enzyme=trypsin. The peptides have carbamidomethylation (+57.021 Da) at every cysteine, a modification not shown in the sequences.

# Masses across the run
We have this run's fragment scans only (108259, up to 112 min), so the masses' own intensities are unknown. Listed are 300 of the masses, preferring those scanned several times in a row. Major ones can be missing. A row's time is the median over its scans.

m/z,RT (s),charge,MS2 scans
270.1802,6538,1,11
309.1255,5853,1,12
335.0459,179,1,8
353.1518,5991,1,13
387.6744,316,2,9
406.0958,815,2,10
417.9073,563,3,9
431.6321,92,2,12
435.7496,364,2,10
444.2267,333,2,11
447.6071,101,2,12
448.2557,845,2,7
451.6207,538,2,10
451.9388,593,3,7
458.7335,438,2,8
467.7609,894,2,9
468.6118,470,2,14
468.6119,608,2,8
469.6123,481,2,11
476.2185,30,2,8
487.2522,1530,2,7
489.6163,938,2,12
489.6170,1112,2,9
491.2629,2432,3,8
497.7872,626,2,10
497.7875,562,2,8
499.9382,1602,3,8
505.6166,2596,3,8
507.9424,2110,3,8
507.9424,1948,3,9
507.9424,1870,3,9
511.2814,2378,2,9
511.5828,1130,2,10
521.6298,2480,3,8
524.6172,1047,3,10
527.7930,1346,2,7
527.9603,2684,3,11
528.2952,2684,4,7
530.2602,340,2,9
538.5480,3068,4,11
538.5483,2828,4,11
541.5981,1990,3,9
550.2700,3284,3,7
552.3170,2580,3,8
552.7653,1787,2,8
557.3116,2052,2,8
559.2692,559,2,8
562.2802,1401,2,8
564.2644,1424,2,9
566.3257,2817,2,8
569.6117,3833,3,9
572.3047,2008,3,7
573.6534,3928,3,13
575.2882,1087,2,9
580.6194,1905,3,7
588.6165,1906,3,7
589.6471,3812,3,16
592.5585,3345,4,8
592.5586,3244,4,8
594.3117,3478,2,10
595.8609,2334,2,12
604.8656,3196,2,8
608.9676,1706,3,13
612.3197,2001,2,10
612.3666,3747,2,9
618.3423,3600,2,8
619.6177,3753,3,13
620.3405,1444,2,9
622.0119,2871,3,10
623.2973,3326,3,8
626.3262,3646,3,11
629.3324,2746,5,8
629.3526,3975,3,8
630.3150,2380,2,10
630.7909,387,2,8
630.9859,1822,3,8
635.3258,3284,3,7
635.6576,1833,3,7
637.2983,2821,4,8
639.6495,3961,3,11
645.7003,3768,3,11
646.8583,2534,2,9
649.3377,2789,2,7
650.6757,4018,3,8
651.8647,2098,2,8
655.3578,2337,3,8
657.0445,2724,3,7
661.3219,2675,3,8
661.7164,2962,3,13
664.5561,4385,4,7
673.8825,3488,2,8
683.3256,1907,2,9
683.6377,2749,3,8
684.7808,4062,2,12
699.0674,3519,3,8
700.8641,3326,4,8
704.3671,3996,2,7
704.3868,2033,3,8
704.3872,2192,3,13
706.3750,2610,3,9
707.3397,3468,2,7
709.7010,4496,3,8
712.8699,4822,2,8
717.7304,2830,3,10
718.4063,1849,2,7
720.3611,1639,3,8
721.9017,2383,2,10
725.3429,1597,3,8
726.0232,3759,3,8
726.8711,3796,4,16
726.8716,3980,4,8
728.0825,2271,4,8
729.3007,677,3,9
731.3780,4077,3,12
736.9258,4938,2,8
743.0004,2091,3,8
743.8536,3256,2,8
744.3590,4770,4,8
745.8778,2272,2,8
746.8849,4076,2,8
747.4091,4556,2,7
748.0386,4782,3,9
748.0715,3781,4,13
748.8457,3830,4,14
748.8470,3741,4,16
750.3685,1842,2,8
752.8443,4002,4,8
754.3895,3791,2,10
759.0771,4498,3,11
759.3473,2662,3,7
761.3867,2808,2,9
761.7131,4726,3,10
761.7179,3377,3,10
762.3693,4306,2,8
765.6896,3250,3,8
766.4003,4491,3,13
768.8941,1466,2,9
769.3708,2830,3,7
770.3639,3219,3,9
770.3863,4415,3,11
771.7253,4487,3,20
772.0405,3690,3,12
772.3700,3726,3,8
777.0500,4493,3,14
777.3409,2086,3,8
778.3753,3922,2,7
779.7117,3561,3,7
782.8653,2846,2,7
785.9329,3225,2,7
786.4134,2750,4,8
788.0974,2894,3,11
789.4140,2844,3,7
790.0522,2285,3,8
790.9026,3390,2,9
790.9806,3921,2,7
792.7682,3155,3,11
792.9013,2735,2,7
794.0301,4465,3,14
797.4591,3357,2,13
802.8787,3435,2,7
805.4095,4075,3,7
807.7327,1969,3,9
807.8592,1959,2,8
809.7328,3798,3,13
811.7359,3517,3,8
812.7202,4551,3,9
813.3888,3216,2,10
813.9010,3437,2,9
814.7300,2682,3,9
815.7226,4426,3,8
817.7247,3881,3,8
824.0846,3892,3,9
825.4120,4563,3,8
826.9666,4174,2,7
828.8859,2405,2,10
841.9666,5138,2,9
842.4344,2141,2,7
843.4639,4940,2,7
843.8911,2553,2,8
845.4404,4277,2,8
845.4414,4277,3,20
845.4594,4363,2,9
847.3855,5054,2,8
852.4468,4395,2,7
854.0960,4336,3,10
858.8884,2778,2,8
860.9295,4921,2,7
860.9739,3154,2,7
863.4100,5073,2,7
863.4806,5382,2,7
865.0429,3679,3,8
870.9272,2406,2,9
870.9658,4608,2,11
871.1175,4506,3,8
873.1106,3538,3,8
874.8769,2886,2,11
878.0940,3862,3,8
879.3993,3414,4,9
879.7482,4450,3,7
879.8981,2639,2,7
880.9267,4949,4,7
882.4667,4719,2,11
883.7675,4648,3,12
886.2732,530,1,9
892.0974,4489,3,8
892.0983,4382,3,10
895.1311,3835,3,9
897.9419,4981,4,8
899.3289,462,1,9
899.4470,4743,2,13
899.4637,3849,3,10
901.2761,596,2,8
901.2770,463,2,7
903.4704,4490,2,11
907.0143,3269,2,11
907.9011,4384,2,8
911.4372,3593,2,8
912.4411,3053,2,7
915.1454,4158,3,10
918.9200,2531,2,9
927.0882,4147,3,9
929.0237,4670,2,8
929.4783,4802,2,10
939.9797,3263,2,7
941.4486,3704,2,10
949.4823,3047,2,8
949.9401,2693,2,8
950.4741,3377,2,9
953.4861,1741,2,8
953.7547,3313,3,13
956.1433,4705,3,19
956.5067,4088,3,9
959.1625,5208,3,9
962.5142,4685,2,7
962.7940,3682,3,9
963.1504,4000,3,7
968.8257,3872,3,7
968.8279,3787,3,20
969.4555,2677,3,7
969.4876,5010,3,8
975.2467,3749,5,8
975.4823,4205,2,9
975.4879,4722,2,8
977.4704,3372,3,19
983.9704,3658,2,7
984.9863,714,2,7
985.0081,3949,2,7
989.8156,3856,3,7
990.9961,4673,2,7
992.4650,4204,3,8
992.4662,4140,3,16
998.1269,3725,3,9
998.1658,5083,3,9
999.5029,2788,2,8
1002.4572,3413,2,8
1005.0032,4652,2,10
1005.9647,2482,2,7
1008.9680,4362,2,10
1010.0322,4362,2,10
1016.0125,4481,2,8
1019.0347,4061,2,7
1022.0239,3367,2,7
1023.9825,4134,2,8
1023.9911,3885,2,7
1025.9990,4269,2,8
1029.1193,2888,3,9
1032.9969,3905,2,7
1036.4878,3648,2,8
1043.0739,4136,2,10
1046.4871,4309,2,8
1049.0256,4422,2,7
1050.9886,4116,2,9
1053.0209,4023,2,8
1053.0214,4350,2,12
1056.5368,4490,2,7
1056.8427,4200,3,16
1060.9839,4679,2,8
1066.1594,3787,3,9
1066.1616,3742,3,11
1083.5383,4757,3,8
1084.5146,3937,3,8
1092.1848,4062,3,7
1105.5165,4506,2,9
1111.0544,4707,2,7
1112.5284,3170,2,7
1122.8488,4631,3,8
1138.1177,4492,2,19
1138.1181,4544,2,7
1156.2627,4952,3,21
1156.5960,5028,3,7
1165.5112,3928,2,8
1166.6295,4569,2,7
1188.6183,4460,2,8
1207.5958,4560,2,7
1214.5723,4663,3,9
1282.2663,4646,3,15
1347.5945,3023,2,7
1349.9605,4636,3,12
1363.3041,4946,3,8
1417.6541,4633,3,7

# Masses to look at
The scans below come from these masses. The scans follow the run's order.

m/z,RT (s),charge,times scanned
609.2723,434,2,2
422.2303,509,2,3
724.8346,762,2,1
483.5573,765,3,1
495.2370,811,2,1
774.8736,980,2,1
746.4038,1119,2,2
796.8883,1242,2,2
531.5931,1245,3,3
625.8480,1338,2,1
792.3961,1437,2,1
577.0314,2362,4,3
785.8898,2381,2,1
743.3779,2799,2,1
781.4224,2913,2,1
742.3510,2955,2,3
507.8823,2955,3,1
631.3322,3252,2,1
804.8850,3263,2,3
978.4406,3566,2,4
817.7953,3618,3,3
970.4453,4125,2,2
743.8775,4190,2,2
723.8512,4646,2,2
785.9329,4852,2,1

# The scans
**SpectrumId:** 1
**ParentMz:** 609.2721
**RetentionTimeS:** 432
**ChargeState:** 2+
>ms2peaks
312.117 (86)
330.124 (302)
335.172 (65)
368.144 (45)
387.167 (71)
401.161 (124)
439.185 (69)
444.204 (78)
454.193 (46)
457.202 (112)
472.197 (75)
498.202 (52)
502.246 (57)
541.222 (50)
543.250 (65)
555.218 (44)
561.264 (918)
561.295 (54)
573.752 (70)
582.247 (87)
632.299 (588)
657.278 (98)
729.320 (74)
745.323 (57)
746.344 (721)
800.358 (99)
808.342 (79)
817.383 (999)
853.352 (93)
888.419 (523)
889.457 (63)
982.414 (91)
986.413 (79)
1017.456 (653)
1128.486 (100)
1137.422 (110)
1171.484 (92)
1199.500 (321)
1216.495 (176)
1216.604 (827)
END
Ions assigned: y3 (335.172), y5 (561.264), y6 (632.299), y7 (746.344), y8 (817.383), y9 (888.419), y10 (1017.456), y11 2+ (573.752), b3 (330.124), b4 (401.161), b5 (472.197), b7 (657.278), y5-H2O (543.250), y7-NH3 (729.320), y8-NH3 (800.358), y11-H2O (1128.486), b3-H2O (312.117), b5-H2O (454.193), a5 (444.204)
Ranked matches:
1. AEEAANAPEGMK (almost certain)

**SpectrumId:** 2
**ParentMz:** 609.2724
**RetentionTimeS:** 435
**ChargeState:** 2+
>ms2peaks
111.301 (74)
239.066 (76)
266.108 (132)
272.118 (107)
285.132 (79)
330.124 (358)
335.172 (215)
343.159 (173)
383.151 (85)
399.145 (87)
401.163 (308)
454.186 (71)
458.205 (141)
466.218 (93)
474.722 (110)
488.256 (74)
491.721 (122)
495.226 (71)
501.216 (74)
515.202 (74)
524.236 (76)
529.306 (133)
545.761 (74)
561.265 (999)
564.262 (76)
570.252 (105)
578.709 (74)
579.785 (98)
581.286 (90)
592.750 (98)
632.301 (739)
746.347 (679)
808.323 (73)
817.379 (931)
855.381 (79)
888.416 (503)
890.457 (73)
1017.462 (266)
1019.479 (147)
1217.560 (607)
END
Same precursor as scan 1 and at about the same time. The peaks in common include that scan's b4, y3, y5, y6, y7, y8, y9 and y10.
Ions assigned: y3 (335.172), y5 (561.265), y6 (632.301), y7 (746.347), y8 (817.379), y9 (888.416), y10 (1017.462), b3 (330.124), b4 (401.163), b4-H2O (383.151), b5-H2O (454.186)
Ranked matches:
1. AEEAANAPEGMK (almost certain)

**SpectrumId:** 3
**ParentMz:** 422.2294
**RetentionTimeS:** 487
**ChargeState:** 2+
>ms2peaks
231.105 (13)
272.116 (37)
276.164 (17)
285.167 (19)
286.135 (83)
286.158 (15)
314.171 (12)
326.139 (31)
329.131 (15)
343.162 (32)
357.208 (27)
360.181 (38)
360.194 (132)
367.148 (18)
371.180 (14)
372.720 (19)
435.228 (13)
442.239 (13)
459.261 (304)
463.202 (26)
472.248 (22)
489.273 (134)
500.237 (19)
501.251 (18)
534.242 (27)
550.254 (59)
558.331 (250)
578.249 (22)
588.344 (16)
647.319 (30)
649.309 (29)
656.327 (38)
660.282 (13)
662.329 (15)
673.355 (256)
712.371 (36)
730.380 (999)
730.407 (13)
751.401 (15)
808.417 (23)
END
Ions assigned: y3 (360.194), y4 (459.261), y5 (558.331), y6 (673.355), y7 (730.380), b3 (286.135), y3-NH3 (343.162), y4-NH3 (442.239), y6-NH3 (656.327), y7-H2O (712.371)
Ranked matches:
1. IGDVVGQR (highly likely)

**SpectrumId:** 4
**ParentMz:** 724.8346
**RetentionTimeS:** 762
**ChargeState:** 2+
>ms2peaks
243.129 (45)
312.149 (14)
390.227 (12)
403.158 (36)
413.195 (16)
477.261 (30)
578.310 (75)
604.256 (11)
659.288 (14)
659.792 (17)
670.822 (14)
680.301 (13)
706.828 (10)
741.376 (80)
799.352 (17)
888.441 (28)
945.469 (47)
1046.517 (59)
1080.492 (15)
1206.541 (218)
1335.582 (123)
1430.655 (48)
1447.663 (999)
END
Ions assigned: y3 (390.227), y4 (477.261), y5 (578.310), y6 (741.376), y7 (888.441), y8 (945.469), y9 (1046.517), y10 (1206.541), y11 (1335.582), b2 (243.129), b3 (403.158), y11-H2O 2+ (659.288), y11-NH3 2+ (659.792)
Ranked matches:
1. LECTGFYTSKDK (almost certain)

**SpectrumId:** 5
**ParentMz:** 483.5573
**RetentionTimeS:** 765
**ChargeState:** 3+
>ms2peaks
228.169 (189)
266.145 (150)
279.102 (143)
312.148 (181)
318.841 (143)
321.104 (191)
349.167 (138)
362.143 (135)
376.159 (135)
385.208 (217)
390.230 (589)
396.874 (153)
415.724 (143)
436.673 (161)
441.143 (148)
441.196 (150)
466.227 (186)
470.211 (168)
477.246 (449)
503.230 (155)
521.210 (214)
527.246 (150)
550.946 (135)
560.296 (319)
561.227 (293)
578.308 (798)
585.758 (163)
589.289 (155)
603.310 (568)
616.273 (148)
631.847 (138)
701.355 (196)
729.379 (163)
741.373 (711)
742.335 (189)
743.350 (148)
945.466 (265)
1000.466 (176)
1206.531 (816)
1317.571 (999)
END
The same neutral mass as scan 4, in a different charge state and at about the same time. The peaks in common include that scan's y3, y5, y6 and y10.
Ions assigned: y3 (390.230), y5 (578.308), y6 (741.373), y10 (1206.531), b5 (561.227), y5-H2O (560.296), y11-H2O (1317.571), b10-NH3 2+ (585.758)
Ranked matches:
1. LECTGFYTSKDK (almost certain)

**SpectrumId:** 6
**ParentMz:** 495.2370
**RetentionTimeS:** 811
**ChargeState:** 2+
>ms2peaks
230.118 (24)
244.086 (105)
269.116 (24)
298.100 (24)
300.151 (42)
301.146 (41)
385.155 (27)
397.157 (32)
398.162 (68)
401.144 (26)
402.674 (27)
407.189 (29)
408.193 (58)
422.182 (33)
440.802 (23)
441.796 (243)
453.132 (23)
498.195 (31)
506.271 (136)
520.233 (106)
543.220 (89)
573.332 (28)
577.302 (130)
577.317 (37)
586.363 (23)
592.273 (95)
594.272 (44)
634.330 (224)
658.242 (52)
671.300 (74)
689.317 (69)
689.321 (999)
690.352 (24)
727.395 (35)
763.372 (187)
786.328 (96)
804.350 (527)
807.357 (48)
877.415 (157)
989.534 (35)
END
Ions assigned: y3 (407.189), y5 (592.273), y6 (689.321), y7 (804.350), y7 2+ (402.674), b3 (300.151), y6-H2O (671.300), y7-H2O (786.328), int(DPAN) (398.162), int(PANME) (543.220)
Ranked matches:
1. AIDPANMEK picked at isotope +1 (highly likely)

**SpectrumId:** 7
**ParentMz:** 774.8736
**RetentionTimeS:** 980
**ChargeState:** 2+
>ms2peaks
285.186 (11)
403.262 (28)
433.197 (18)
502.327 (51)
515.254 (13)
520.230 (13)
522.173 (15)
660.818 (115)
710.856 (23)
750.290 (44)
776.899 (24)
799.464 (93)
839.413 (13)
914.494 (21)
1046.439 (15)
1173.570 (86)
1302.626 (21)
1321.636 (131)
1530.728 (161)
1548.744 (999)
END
Ions assigned: y3 (403.262), y4 (502.327), y7 (799.464), y8 (914.494), y9 2+ (515.254), y11 (1173.570), y12 2+ (660.818), b4 (433.197), b5 (520.230), b7 (750.290), y12-H2O (1302.626), precursor (1548.744)
Ranked matches:
1. EVFGSDDPAEVQKK (almost certain)

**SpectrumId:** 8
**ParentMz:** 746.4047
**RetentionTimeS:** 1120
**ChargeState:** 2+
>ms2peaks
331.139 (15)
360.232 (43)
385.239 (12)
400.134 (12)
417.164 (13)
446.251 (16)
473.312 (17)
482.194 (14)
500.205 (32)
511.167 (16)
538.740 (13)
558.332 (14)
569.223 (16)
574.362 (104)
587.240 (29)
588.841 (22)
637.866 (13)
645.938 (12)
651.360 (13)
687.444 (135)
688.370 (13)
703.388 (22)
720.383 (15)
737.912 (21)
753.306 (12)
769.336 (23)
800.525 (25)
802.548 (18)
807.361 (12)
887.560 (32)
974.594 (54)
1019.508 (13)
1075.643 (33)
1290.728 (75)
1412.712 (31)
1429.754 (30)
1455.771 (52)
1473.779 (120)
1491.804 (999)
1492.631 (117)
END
Ions assigned: y3 (360.232), y4 (473.312), y5 (574.362), y6 (687.444), y7 (800.525), y8 (887.560), y9 (974.594), y10 (1075.643), y11 2+ (588.841), y12 (1290.728), b4 (417.164), b10 (1019.508), b5-H2O (500.205), b6-H2O (587.240), precursor (1491.804), int(ITIG) (385.239)
Ranked matches:
1. SNNTTSSIITIGRK (almost certain)

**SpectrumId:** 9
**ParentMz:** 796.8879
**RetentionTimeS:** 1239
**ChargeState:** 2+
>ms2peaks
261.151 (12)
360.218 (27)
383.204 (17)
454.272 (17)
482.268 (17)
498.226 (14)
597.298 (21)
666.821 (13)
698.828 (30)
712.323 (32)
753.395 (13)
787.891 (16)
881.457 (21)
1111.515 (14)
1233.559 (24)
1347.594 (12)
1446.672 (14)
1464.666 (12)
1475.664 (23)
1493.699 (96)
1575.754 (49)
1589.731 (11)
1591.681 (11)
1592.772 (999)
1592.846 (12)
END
Ions assigned: -
Ranked matches: no confident match

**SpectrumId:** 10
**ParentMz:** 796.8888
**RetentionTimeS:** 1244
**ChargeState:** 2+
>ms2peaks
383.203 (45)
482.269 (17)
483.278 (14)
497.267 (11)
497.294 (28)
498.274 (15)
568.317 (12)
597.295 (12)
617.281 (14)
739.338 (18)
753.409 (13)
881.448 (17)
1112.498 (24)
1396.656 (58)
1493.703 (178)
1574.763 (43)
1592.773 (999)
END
Ions assigned: y12 (1396.656), y13 (1493.703), b3 (383.203), b4 (482.269), b5 (597.295)
Ranked matches:
1. VPWVDDNGTVQVNK with a sodium ion in place of a proton (+21.982 Da) (unlocalised) (about even)

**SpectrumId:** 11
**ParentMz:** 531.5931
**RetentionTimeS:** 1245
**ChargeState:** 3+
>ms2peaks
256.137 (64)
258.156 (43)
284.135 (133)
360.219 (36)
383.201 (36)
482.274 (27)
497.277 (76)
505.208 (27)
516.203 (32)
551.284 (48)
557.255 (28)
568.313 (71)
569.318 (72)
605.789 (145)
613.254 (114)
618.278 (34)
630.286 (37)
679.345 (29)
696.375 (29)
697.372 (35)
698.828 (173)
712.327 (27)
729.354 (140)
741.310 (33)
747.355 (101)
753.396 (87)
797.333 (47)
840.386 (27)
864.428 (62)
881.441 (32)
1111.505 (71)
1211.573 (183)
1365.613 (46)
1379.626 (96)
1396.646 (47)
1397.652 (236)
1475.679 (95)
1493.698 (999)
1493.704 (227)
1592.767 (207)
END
Ions assigned: -
Ranked matches: no reliable match

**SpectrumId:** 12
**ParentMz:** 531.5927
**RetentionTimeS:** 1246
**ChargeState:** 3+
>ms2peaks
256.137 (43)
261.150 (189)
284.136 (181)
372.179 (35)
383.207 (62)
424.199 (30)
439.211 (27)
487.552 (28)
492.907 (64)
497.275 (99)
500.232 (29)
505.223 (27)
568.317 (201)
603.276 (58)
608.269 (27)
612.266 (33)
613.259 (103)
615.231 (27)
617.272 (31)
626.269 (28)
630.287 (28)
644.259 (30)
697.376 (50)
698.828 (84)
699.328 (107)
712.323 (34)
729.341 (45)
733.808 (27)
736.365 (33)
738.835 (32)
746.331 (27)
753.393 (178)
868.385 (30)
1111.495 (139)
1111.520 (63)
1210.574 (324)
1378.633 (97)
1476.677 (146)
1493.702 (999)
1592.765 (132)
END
Ions assigned: y10 (1111.495), y11 (1210.574), y12 2+ (698.828), y13 (1493.702), b3 (383.207), y12-H2O (1378.633), y13-NH3 (1476.677), y13-NH3 2+ (738.835), precursor (1592.765), y12 2+ isotope (699.328)
Ranked matches:
1. VPWVDDNGTVQVNK and a sodium ion in place of a proton (+21.982 Da), position not fixed by the fragments (about even)

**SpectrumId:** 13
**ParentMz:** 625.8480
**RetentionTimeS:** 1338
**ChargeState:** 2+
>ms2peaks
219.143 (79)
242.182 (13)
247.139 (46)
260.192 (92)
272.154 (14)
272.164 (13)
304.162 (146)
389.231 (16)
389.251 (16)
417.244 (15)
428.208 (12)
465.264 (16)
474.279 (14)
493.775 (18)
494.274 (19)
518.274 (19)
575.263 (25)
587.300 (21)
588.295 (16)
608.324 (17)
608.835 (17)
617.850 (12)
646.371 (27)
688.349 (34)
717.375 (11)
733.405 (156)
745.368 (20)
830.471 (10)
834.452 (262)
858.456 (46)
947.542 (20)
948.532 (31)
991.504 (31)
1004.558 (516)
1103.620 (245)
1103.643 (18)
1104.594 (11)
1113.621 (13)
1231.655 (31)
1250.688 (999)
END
Ions assigned: y2 (260.192), y3 (389.231), y4 (518.274), y5 (646.371), y6 (733.405), y7 (834.452), y8 (947.542), y8 2+ (474.279), y9 (1004.558), y10 (1103.620), b2 (247.139), b3 (304.162), b4 (417.244), b9 (991.504), b10 (1104.594), y8-H2O 2+ (465.264), y9-H2O 2+ (493.775), y9-NH3 2+ (494.274), a4 (389.251), precursor (1250.688)
Ranked matches:
1. FVGLTSKEELK (almost certain)

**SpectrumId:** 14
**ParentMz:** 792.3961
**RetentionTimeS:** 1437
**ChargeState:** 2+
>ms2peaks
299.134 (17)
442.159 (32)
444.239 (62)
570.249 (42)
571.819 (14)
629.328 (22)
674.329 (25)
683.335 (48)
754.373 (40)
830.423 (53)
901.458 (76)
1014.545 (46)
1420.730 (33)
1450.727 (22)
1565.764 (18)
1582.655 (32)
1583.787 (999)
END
Ions assigned: y4 (444.239), y6 (674.329), y8 (830.423), y9 (901.458), y10 (1014.545), y11 2+ (571.819), y12 2+ (629.328), y13 (1420.730), b3 (442.159), b4 (570.249), b5 (683.335), b6 (754.373), a2 (299.134), precursor (1583.787)
Ranked matches:
1. YYDKLAGVTEPEAK (almost certain)

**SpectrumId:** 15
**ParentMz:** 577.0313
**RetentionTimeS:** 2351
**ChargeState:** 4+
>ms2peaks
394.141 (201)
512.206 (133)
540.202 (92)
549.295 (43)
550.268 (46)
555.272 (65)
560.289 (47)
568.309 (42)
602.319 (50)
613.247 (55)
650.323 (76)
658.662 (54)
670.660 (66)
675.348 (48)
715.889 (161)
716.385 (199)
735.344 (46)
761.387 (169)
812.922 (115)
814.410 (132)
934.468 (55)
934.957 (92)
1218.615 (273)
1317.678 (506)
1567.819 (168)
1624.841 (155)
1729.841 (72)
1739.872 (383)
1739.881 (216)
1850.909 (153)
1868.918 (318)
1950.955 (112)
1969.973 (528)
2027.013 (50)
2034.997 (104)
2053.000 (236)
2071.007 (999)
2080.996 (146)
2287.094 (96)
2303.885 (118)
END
Ions assigned: y5 (602.319), y7 (814.410), y10 (1218.615), y11 (1317.678), y12 2+ (715.889), y13 (1567.819), y14 (1624.841), y14 2+ (812.922), y15 (1739.881), y16 (1868.918), y16 2+ (934.957), y17 (1969.973), y18 (2071.007), y16-H2O (1850.909), y18-H2O (2053.000), y12 2+ isotope (716.385)
Ranked matches:
1. AYTTEDGHIVTFRPDLNAER (almost certain)

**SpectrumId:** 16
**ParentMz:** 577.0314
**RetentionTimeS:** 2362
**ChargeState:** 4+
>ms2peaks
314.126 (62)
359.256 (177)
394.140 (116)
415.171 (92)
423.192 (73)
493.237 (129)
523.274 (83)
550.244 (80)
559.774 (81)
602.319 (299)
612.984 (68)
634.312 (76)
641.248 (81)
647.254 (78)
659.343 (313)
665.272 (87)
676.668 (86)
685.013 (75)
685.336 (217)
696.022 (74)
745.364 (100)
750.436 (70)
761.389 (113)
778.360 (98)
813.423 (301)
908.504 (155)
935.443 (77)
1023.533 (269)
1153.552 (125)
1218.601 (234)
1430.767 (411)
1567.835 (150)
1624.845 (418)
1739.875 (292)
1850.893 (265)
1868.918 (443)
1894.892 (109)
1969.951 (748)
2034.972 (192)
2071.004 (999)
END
Same precursor as scan 15 and at about the same time. Recurring here: scan 15's y5, y10, y13, y14, y15, y16, y17 and y18.
Ions assigned: y5 (602.319), y10 (1218.601), y11 2+ (659.343), y12 (1430.767), y13 (1567.835), y13 3+ (523.274), y14 (1624.845), y15 (1739.875), y16 (1868.918), y17 (1969.951), y18 (2071.004), y19 3+ (745.364), y16-H2O (1850.893)
Ranked matches:
1. AYTTEDGHIVTFRPDLNAER (almost certain)

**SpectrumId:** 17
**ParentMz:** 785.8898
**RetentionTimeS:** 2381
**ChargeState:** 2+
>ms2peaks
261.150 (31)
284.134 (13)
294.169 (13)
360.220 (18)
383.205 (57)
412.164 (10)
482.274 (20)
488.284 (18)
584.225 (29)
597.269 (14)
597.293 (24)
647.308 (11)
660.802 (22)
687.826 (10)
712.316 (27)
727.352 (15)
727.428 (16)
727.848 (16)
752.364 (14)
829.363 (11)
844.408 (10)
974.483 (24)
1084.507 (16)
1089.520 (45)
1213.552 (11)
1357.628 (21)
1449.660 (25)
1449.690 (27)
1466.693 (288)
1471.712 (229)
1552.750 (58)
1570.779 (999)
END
Ions assigned: y2 (261.150), y3 (360.220), y4 (488.284), y9 (974.483), y10 (1089.520), y12 2+ (687.826), y13 (1471.712), b3 (383.205), b4 (482.274), b5 (597.293), b6 (712.316), y12-NH3 (1357.628), y13-H2O 2+ (727.352), y13-NH3 2+ (727.848), precursor (1570.779)
Ranked matches:
1. VPWVDDNGTVQVNK (almost certain)

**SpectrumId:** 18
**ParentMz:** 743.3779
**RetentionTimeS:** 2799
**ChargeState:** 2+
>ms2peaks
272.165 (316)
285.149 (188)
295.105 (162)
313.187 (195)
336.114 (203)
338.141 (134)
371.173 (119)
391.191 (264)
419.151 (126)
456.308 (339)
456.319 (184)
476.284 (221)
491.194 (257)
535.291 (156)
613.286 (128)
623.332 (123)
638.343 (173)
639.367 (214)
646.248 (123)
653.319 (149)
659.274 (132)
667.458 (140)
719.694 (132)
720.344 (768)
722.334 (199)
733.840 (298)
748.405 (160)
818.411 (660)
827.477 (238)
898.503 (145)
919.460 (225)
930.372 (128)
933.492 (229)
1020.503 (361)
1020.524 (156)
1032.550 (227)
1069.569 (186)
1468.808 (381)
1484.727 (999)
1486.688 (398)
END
Ions assigned: y7 (720.344), b4 (391.191), b7-H2O (748.405)
Ranked matches:
1. IGYGLYVVTSNDGK (about even)

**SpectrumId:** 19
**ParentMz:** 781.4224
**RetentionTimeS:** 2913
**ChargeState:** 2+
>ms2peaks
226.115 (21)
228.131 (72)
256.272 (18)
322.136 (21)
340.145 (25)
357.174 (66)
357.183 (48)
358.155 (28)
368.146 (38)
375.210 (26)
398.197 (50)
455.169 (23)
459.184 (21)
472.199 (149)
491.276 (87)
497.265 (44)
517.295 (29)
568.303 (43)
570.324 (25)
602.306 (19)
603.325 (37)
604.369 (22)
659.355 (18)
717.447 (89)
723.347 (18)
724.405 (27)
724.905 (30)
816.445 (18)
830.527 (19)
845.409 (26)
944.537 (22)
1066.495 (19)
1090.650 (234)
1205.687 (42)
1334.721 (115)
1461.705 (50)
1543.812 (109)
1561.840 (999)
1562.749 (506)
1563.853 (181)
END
Ions assigned: y4 (491.276), y5 (604.369), y6 (717.447), y7 (830.527), y9 (1090.650), y10 (1205.687), y11 (1334.721), y12 2+ (724.405), b2 (228.131), b3 (357.174), b4 (472.199), b7 (845.409), y11-NH3 2+ (659.355), b3-NH3 (340.145), b4-NH3 (455.169), precursor (1561.840), y12 2+ isotope (724.905)
Ranked matches:
1. NLEDPYILITDKK (almost certain)

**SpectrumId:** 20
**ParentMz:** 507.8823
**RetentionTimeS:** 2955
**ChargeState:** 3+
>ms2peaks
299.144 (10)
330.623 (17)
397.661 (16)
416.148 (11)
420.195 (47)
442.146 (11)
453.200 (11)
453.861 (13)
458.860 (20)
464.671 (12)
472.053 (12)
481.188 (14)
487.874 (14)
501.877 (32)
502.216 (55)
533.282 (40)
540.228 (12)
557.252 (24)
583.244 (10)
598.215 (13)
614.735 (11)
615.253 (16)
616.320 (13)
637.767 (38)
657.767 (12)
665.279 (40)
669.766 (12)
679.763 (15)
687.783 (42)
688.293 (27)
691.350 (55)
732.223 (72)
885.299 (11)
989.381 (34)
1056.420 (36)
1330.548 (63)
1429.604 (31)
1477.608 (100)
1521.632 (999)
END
Ions assigned: y3 (420.195), y4 (533.282), y6 (691.350), y10 2+ (557.252), y12 2+ (687.783), y12 3+ (458.860), b6 (732.223), b9 (989.381), y5-H2O (616.320), precursor-H2O 3+ (501.877), precursor-NH3 3+ (502.216), precursor (1521.632)
Ranked matches:
1. FTCVADVGTIMNR with a calcium ion in place of two protons (+37.947 Da) (unlocalised) (highly likely)

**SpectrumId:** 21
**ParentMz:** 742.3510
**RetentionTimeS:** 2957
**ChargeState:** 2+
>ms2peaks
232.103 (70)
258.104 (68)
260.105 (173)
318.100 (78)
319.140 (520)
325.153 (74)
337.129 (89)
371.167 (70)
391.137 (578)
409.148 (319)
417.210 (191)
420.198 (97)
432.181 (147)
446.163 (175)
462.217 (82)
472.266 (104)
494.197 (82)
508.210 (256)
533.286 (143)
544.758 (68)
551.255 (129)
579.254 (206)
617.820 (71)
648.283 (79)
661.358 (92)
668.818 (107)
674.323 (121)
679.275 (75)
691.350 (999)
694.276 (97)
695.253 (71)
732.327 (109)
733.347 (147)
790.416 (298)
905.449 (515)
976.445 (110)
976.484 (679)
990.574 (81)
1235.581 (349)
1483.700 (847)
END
Against scan 20, the neutral mass is about 37.94 Da lighter. Shared peaks include scan 20's y3, y4 and y6. Shifted by that mass, divided by the ion's charge: scan 20's b6 to 694.276, y12 2+ to 668.818.
Ions assigned: y3 (420.198), y4 (533.286), y6 (691.350), y7 (790.416), y8 (905.449), y9 (976.484), y11 (1235.581), y12 2+ (668.818), b3 (409.148), b4 (508.210), b5 (579.254), b6 (694.276), y6-NH3 (674.323), b3-H2O (391.137), precursor-H2O 2+ (733.347), precursor (1483.700), int(CV) (260.105), int(CVAD) (446.163)
Ranked matches:
1. FTCVADVGTIMNR (almost certain)

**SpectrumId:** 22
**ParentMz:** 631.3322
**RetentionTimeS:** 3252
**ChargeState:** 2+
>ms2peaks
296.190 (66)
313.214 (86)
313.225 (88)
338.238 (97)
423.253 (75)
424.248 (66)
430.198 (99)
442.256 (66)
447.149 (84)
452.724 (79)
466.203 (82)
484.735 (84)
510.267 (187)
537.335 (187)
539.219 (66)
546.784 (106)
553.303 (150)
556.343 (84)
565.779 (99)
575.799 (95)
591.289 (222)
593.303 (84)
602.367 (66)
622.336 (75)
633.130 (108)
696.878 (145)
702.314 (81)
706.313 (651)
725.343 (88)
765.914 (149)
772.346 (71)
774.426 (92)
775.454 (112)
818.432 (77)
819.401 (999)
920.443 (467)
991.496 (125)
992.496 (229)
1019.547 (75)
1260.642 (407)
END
Ions assigned: y5 (591.289), y6 (706.313), y7 (819.401), y8 (920.443), y9 (991.496), y11-NH3 2+ (565.779), b5-H2O (424.248), b6-H2O (537.335), y9 isotope (992.496)
Ranked matches:
1. LGVATIDEMVGR picked at isotope +1 (highly likely)

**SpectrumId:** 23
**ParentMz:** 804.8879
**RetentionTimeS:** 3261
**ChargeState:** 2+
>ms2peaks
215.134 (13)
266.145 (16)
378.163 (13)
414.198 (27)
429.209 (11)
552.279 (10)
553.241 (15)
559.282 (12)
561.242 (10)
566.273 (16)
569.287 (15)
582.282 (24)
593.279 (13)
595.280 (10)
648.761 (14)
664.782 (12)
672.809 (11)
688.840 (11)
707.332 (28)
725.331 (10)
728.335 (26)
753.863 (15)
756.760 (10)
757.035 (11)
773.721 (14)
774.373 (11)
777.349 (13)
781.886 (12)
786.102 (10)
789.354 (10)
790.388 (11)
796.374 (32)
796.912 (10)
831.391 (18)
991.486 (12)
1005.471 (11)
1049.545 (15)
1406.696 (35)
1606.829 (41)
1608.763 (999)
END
Ions assigned: y5 (593.279), y6 (707.332), y12 (1406.696), b5 (561.242), b7 (789.354), b4-H2O (414.198), precursor-NH3 2+ (796.374)
Ranked matches:
1. DSTKEDIINMMVGR (highly likely)

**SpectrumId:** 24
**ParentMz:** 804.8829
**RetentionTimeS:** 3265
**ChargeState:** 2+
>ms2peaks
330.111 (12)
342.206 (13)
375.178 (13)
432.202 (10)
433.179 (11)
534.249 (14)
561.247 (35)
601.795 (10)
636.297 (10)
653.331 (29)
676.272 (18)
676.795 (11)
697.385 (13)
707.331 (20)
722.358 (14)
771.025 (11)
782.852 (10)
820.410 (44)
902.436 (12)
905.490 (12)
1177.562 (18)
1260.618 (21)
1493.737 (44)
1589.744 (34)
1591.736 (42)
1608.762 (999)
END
Ions assigned: y6 (707.331), y7 (820.410), y10 (1177.562), y11 2+ (653.331), y13 (1493.737), b4 (432.202), b5 (561.247), b6 (676.272), b8 (902.436), precursor (1608.762)
Ranked matches:
1. DSTKEDIINMMVGR (almost certain)

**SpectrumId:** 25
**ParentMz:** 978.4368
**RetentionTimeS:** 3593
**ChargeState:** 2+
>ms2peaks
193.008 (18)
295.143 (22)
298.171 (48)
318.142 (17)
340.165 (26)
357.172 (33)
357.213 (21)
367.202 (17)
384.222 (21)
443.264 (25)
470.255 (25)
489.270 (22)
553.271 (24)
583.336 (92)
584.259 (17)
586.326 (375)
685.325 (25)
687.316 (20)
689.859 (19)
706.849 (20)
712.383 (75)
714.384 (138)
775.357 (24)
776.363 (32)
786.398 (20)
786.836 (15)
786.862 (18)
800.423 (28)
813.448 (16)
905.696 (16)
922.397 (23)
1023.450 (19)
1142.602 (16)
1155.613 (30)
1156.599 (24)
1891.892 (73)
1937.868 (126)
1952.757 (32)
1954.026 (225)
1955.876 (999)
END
Ions assigned: y6 (775.357), y7 (922.397), y8 (1023.450), b3 (298.171), b6 (685.325), b4-H2O (367.202), b5-H2O (553.271), precursor (1955.876)
Ranked matches:
1. TPVSWNFTTM[+15.9949]PSEEWK (highly likely)

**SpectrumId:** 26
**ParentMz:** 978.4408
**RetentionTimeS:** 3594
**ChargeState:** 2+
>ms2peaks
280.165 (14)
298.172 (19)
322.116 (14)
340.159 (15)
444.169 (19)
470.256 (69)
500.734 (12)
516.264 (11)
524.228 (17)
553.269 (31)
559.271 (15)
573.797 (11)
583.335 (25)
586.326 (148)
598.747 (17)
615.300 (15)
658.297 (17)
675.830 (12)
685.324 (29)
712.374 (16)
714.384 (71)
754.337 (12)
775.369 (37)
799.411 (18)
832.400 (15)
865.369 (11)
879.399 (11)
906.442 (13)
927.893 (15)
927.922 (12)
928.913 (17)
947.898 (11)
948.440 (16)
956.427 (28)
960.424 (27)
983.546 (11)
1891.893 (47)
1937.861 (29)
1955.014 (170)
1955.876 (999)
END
The same precursor as scan 25 and at about the same time. Shared peaks include that scan's b3, b6 and y6.
Ions assigned: y6 (775.369), y14 2+ (879.399), y15 2+ (927.922), b3 (298.172), b6 (685.324), b7 (832.400), b3-H2O (280.165), b5-H2O (553.269), precursor (1955.876)
Ranked matches:
1. TPVSWNFTTM[+15.9949]PSEEWK (highly likely)

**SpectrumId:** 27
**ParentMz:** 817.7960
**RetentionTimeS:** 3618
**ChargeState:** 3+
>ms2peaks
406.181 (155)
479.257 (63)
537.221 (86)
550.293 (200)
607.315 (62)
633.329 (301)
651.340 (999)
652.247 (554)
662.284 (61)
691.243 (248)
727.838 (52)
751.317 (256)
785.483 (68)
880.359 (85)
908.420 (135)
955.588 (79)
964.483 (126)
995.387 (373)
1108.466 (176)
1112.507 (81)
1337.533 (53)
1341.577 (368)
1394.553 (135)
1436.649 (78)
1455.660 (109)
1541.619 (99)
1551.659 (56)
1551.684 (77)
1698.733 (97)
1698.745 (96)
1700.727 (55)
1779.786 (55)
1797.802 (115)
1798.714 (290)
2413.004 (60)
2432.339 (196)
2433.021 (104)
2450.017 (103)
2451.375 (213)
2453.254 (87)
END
Ions assigned: y9 (785.483), y11 (955.588), precursor (2451.375)
Ranked matches:
1. LKPGSTIIEPTSGNTGIGLAAIAAAK (about even)

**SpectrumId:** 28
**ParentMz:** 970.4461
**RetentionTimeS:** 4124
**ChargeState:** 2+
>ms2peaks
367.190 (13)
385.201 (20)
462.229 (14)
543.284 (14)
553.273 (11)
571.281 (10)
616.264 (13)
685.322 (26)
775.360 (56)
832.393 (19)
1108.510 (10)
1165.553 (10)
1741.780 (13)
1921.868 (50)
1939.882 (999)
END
Against scan 26, the neutral mass is about 15.99 Da lighter. The peaks in common include scan 26's b6, b7 and y6.
Ions assigned: y3 (462.229), y6 (775.360), y9 (1108.510), y14 (1741.780), b4 (385.201), b5 (571.281), b6 (685.322), b7 (832.393), b10 (1165.553), b4-H2O (367.190), b5-H2O (553.273), precursor (1939.882)
Ranked matches:
1. TPVSWNFTTMPSEEWK (highly likely)

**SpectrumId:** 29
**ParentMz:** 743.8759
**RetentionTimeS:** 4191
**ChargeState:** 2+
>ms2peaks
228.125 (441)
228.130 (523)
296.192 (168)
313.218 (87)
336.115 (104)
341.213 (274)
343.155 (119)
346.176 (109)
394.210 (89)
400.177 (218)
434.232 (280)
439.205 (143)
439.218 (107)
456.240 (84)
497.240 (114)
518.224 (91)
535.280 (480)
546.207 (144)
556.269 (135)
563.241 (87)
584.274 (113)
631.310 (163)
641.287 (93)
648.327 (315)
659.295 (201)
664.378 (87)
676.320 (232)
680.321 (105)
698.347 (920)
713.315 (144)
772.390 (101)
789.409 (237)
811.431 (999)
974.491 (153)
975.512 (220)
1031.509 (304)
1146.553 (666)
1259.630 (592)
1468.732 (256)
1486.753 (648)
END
Ions assigned: -
Ranked matches: no reliable match

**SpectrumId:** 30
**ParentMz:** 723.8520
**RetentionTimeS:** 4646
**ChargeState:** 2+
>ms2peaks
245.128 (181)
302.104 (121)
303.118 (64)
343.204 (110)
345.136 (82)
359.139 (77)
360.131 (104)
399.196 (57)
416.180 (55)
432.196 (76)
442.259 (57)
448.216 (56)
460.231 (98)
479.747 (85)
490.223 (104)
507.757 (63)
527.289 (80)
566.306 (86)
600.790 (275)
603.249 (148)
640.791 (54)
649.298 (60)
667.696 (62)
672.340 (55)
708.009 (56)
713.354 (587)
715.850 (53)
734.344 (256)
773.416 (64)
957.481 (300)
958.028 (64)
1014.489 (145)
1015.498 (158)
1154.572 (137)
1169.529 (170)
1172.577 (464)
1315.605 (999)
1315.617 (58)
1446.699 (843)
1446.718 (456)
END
Ions assigned: y4 (490.223), y6 (734.344), b5 (527.289), b7 (713.354), b9 (957.481), b10 (1014.489), b10 2+ (507.757), b11 2+ (600.790), b12 (1315.605), b6-H2O (566.306), b12-H2O 2+ (649.298), precursor (1446.699), int(PF) (245.128), int(PGPF) (399.196), int(PFGWD) (603.249), b10 isotope (1015.498)
Ranked matches:
1. KPGPFGEPFGWDL (almost certain)

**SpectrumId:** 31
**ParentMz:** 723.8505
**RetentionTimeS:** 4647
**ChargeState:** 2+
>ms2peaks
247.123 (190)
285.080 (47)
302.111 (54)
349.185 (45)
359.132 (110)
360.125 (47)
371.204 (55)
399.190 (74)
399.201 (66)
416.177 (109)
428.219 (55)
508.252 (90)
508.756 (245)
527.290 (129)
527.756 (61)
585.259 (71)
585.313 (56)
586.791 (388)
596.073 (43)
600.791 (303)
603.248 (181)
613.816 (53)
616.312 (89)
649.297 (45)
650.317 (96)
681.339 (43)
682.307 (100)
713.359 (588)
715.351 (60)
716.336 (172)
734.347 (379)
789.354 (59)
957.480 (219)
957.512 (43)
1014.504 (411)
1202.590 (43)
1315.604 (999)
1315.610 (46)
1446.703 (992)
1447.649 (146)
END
Same precursor as scan 30 and at about the same time. Recurring here: that scan's b5, b7, b9, b10, b11 2+, b12 and y6.
Ions assigned: y6 (734.347), b5 (527.290), b7 (713.359), b9 (957.480), b10 (1014.504), b11 2+ (600.791), b12 (1315.610), y6-H2O (716.336), b12-H2O 2+ (649.297), precursor-NH3 2+ (715.351), precursor (1446.703), int(GWD) (359.132), int(PGPF) (399.201)
Ranked matches:
1. KPGPFGEPFGWDL (almost certain)

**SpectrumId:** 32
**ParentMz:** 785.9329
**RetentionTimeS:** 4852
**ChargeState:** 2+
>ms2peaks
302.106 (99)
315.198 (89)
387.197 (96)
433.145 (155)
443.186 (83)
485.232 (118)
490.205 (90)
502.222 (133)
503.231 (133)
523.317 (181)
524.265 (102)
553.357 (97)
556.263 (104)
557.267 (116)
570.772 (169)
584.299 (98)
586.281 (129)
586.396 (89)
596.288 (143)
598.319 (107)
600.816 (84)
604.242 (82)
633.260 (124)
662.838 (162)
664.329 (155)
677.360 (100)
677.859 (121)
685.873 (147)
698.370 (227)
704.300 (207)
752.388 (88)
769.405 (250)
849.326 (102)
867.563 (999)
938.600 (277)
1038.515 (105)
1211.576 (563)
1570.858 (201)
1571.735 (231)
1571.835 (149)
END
Ions assigned: y6 (586.396), y9 (867.563), y10 (938.600), y13 2+ (685.873), b3 (387.197), b4 (502.222), b5 (633.260), b6 (704.300), y13-NH3 2+ (677.360), b10-H2O (1038.515), precursor (1570.858), int(PAIAVA) (523.317), y13-NH3 2+ isotope (677.859)
Ranked matches:
1. TVWDMAPAIAVAVVK (highly likely)

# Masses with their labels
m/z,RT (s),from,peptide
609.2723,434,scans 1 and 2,AEEAANAPEGMK
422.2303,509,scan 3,IGDVVGQR
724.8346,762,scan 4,LECTGFYTSKDK
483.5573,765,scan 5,LECTGFYTSKDK
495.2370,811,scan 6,AIDPANMEK picked at isotope +1
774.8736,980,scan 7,EVFGSDDPAEVQKK
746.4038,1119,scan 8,SNNTTSSIITIGRK
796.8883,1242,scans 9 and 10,"VPWVDDNGTVQVNK, carrying a sodium ion in place of a proton (+21.982 Da) at an undetermined site (only a guess)"
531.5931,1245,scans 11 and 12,"VPWVDDNGTVQVNK and a sodium ion in place of a proton (+21.982 Da), position not fixed by the fragments (only a guess)"
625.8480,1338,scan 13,FVGLTSKEELK
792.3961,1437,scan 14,YYDKLAGVTEPEAK
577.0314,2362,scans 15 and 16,AYTTEDGHIVTFRPDLNAER
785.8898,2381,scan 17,VPWVDDNGTVQVNK
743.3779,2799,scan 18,IGYGLYVVTSNDGK (uncertain)
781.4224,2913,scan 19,NLEDPYILITDKK
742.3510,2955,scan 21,FTCVADVGTIMNR
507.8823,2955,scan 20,"FTCVADVGTIMNR plus a calcium ion in place of two protons (+37.947 Da), site not determined"
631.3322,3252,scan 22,LGVATIDEMVGR picked at isotope +1
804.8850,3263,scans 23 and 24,DSTKEDIINMMVGR
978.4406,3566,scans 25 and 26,TPVSWNFTTM[+15.9949]PSEEWK
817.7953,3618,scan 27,LKPGSTIIEPTSGNTGIGLAAIAAAK (uncertain)
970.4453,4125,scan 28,TPVSWNFTTMPSEEWK
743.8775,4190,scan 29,unlabelled
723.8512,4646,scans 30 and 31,KPGPFGEPFGWDL
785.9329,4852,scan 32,TVWDMAPAIAVAVVK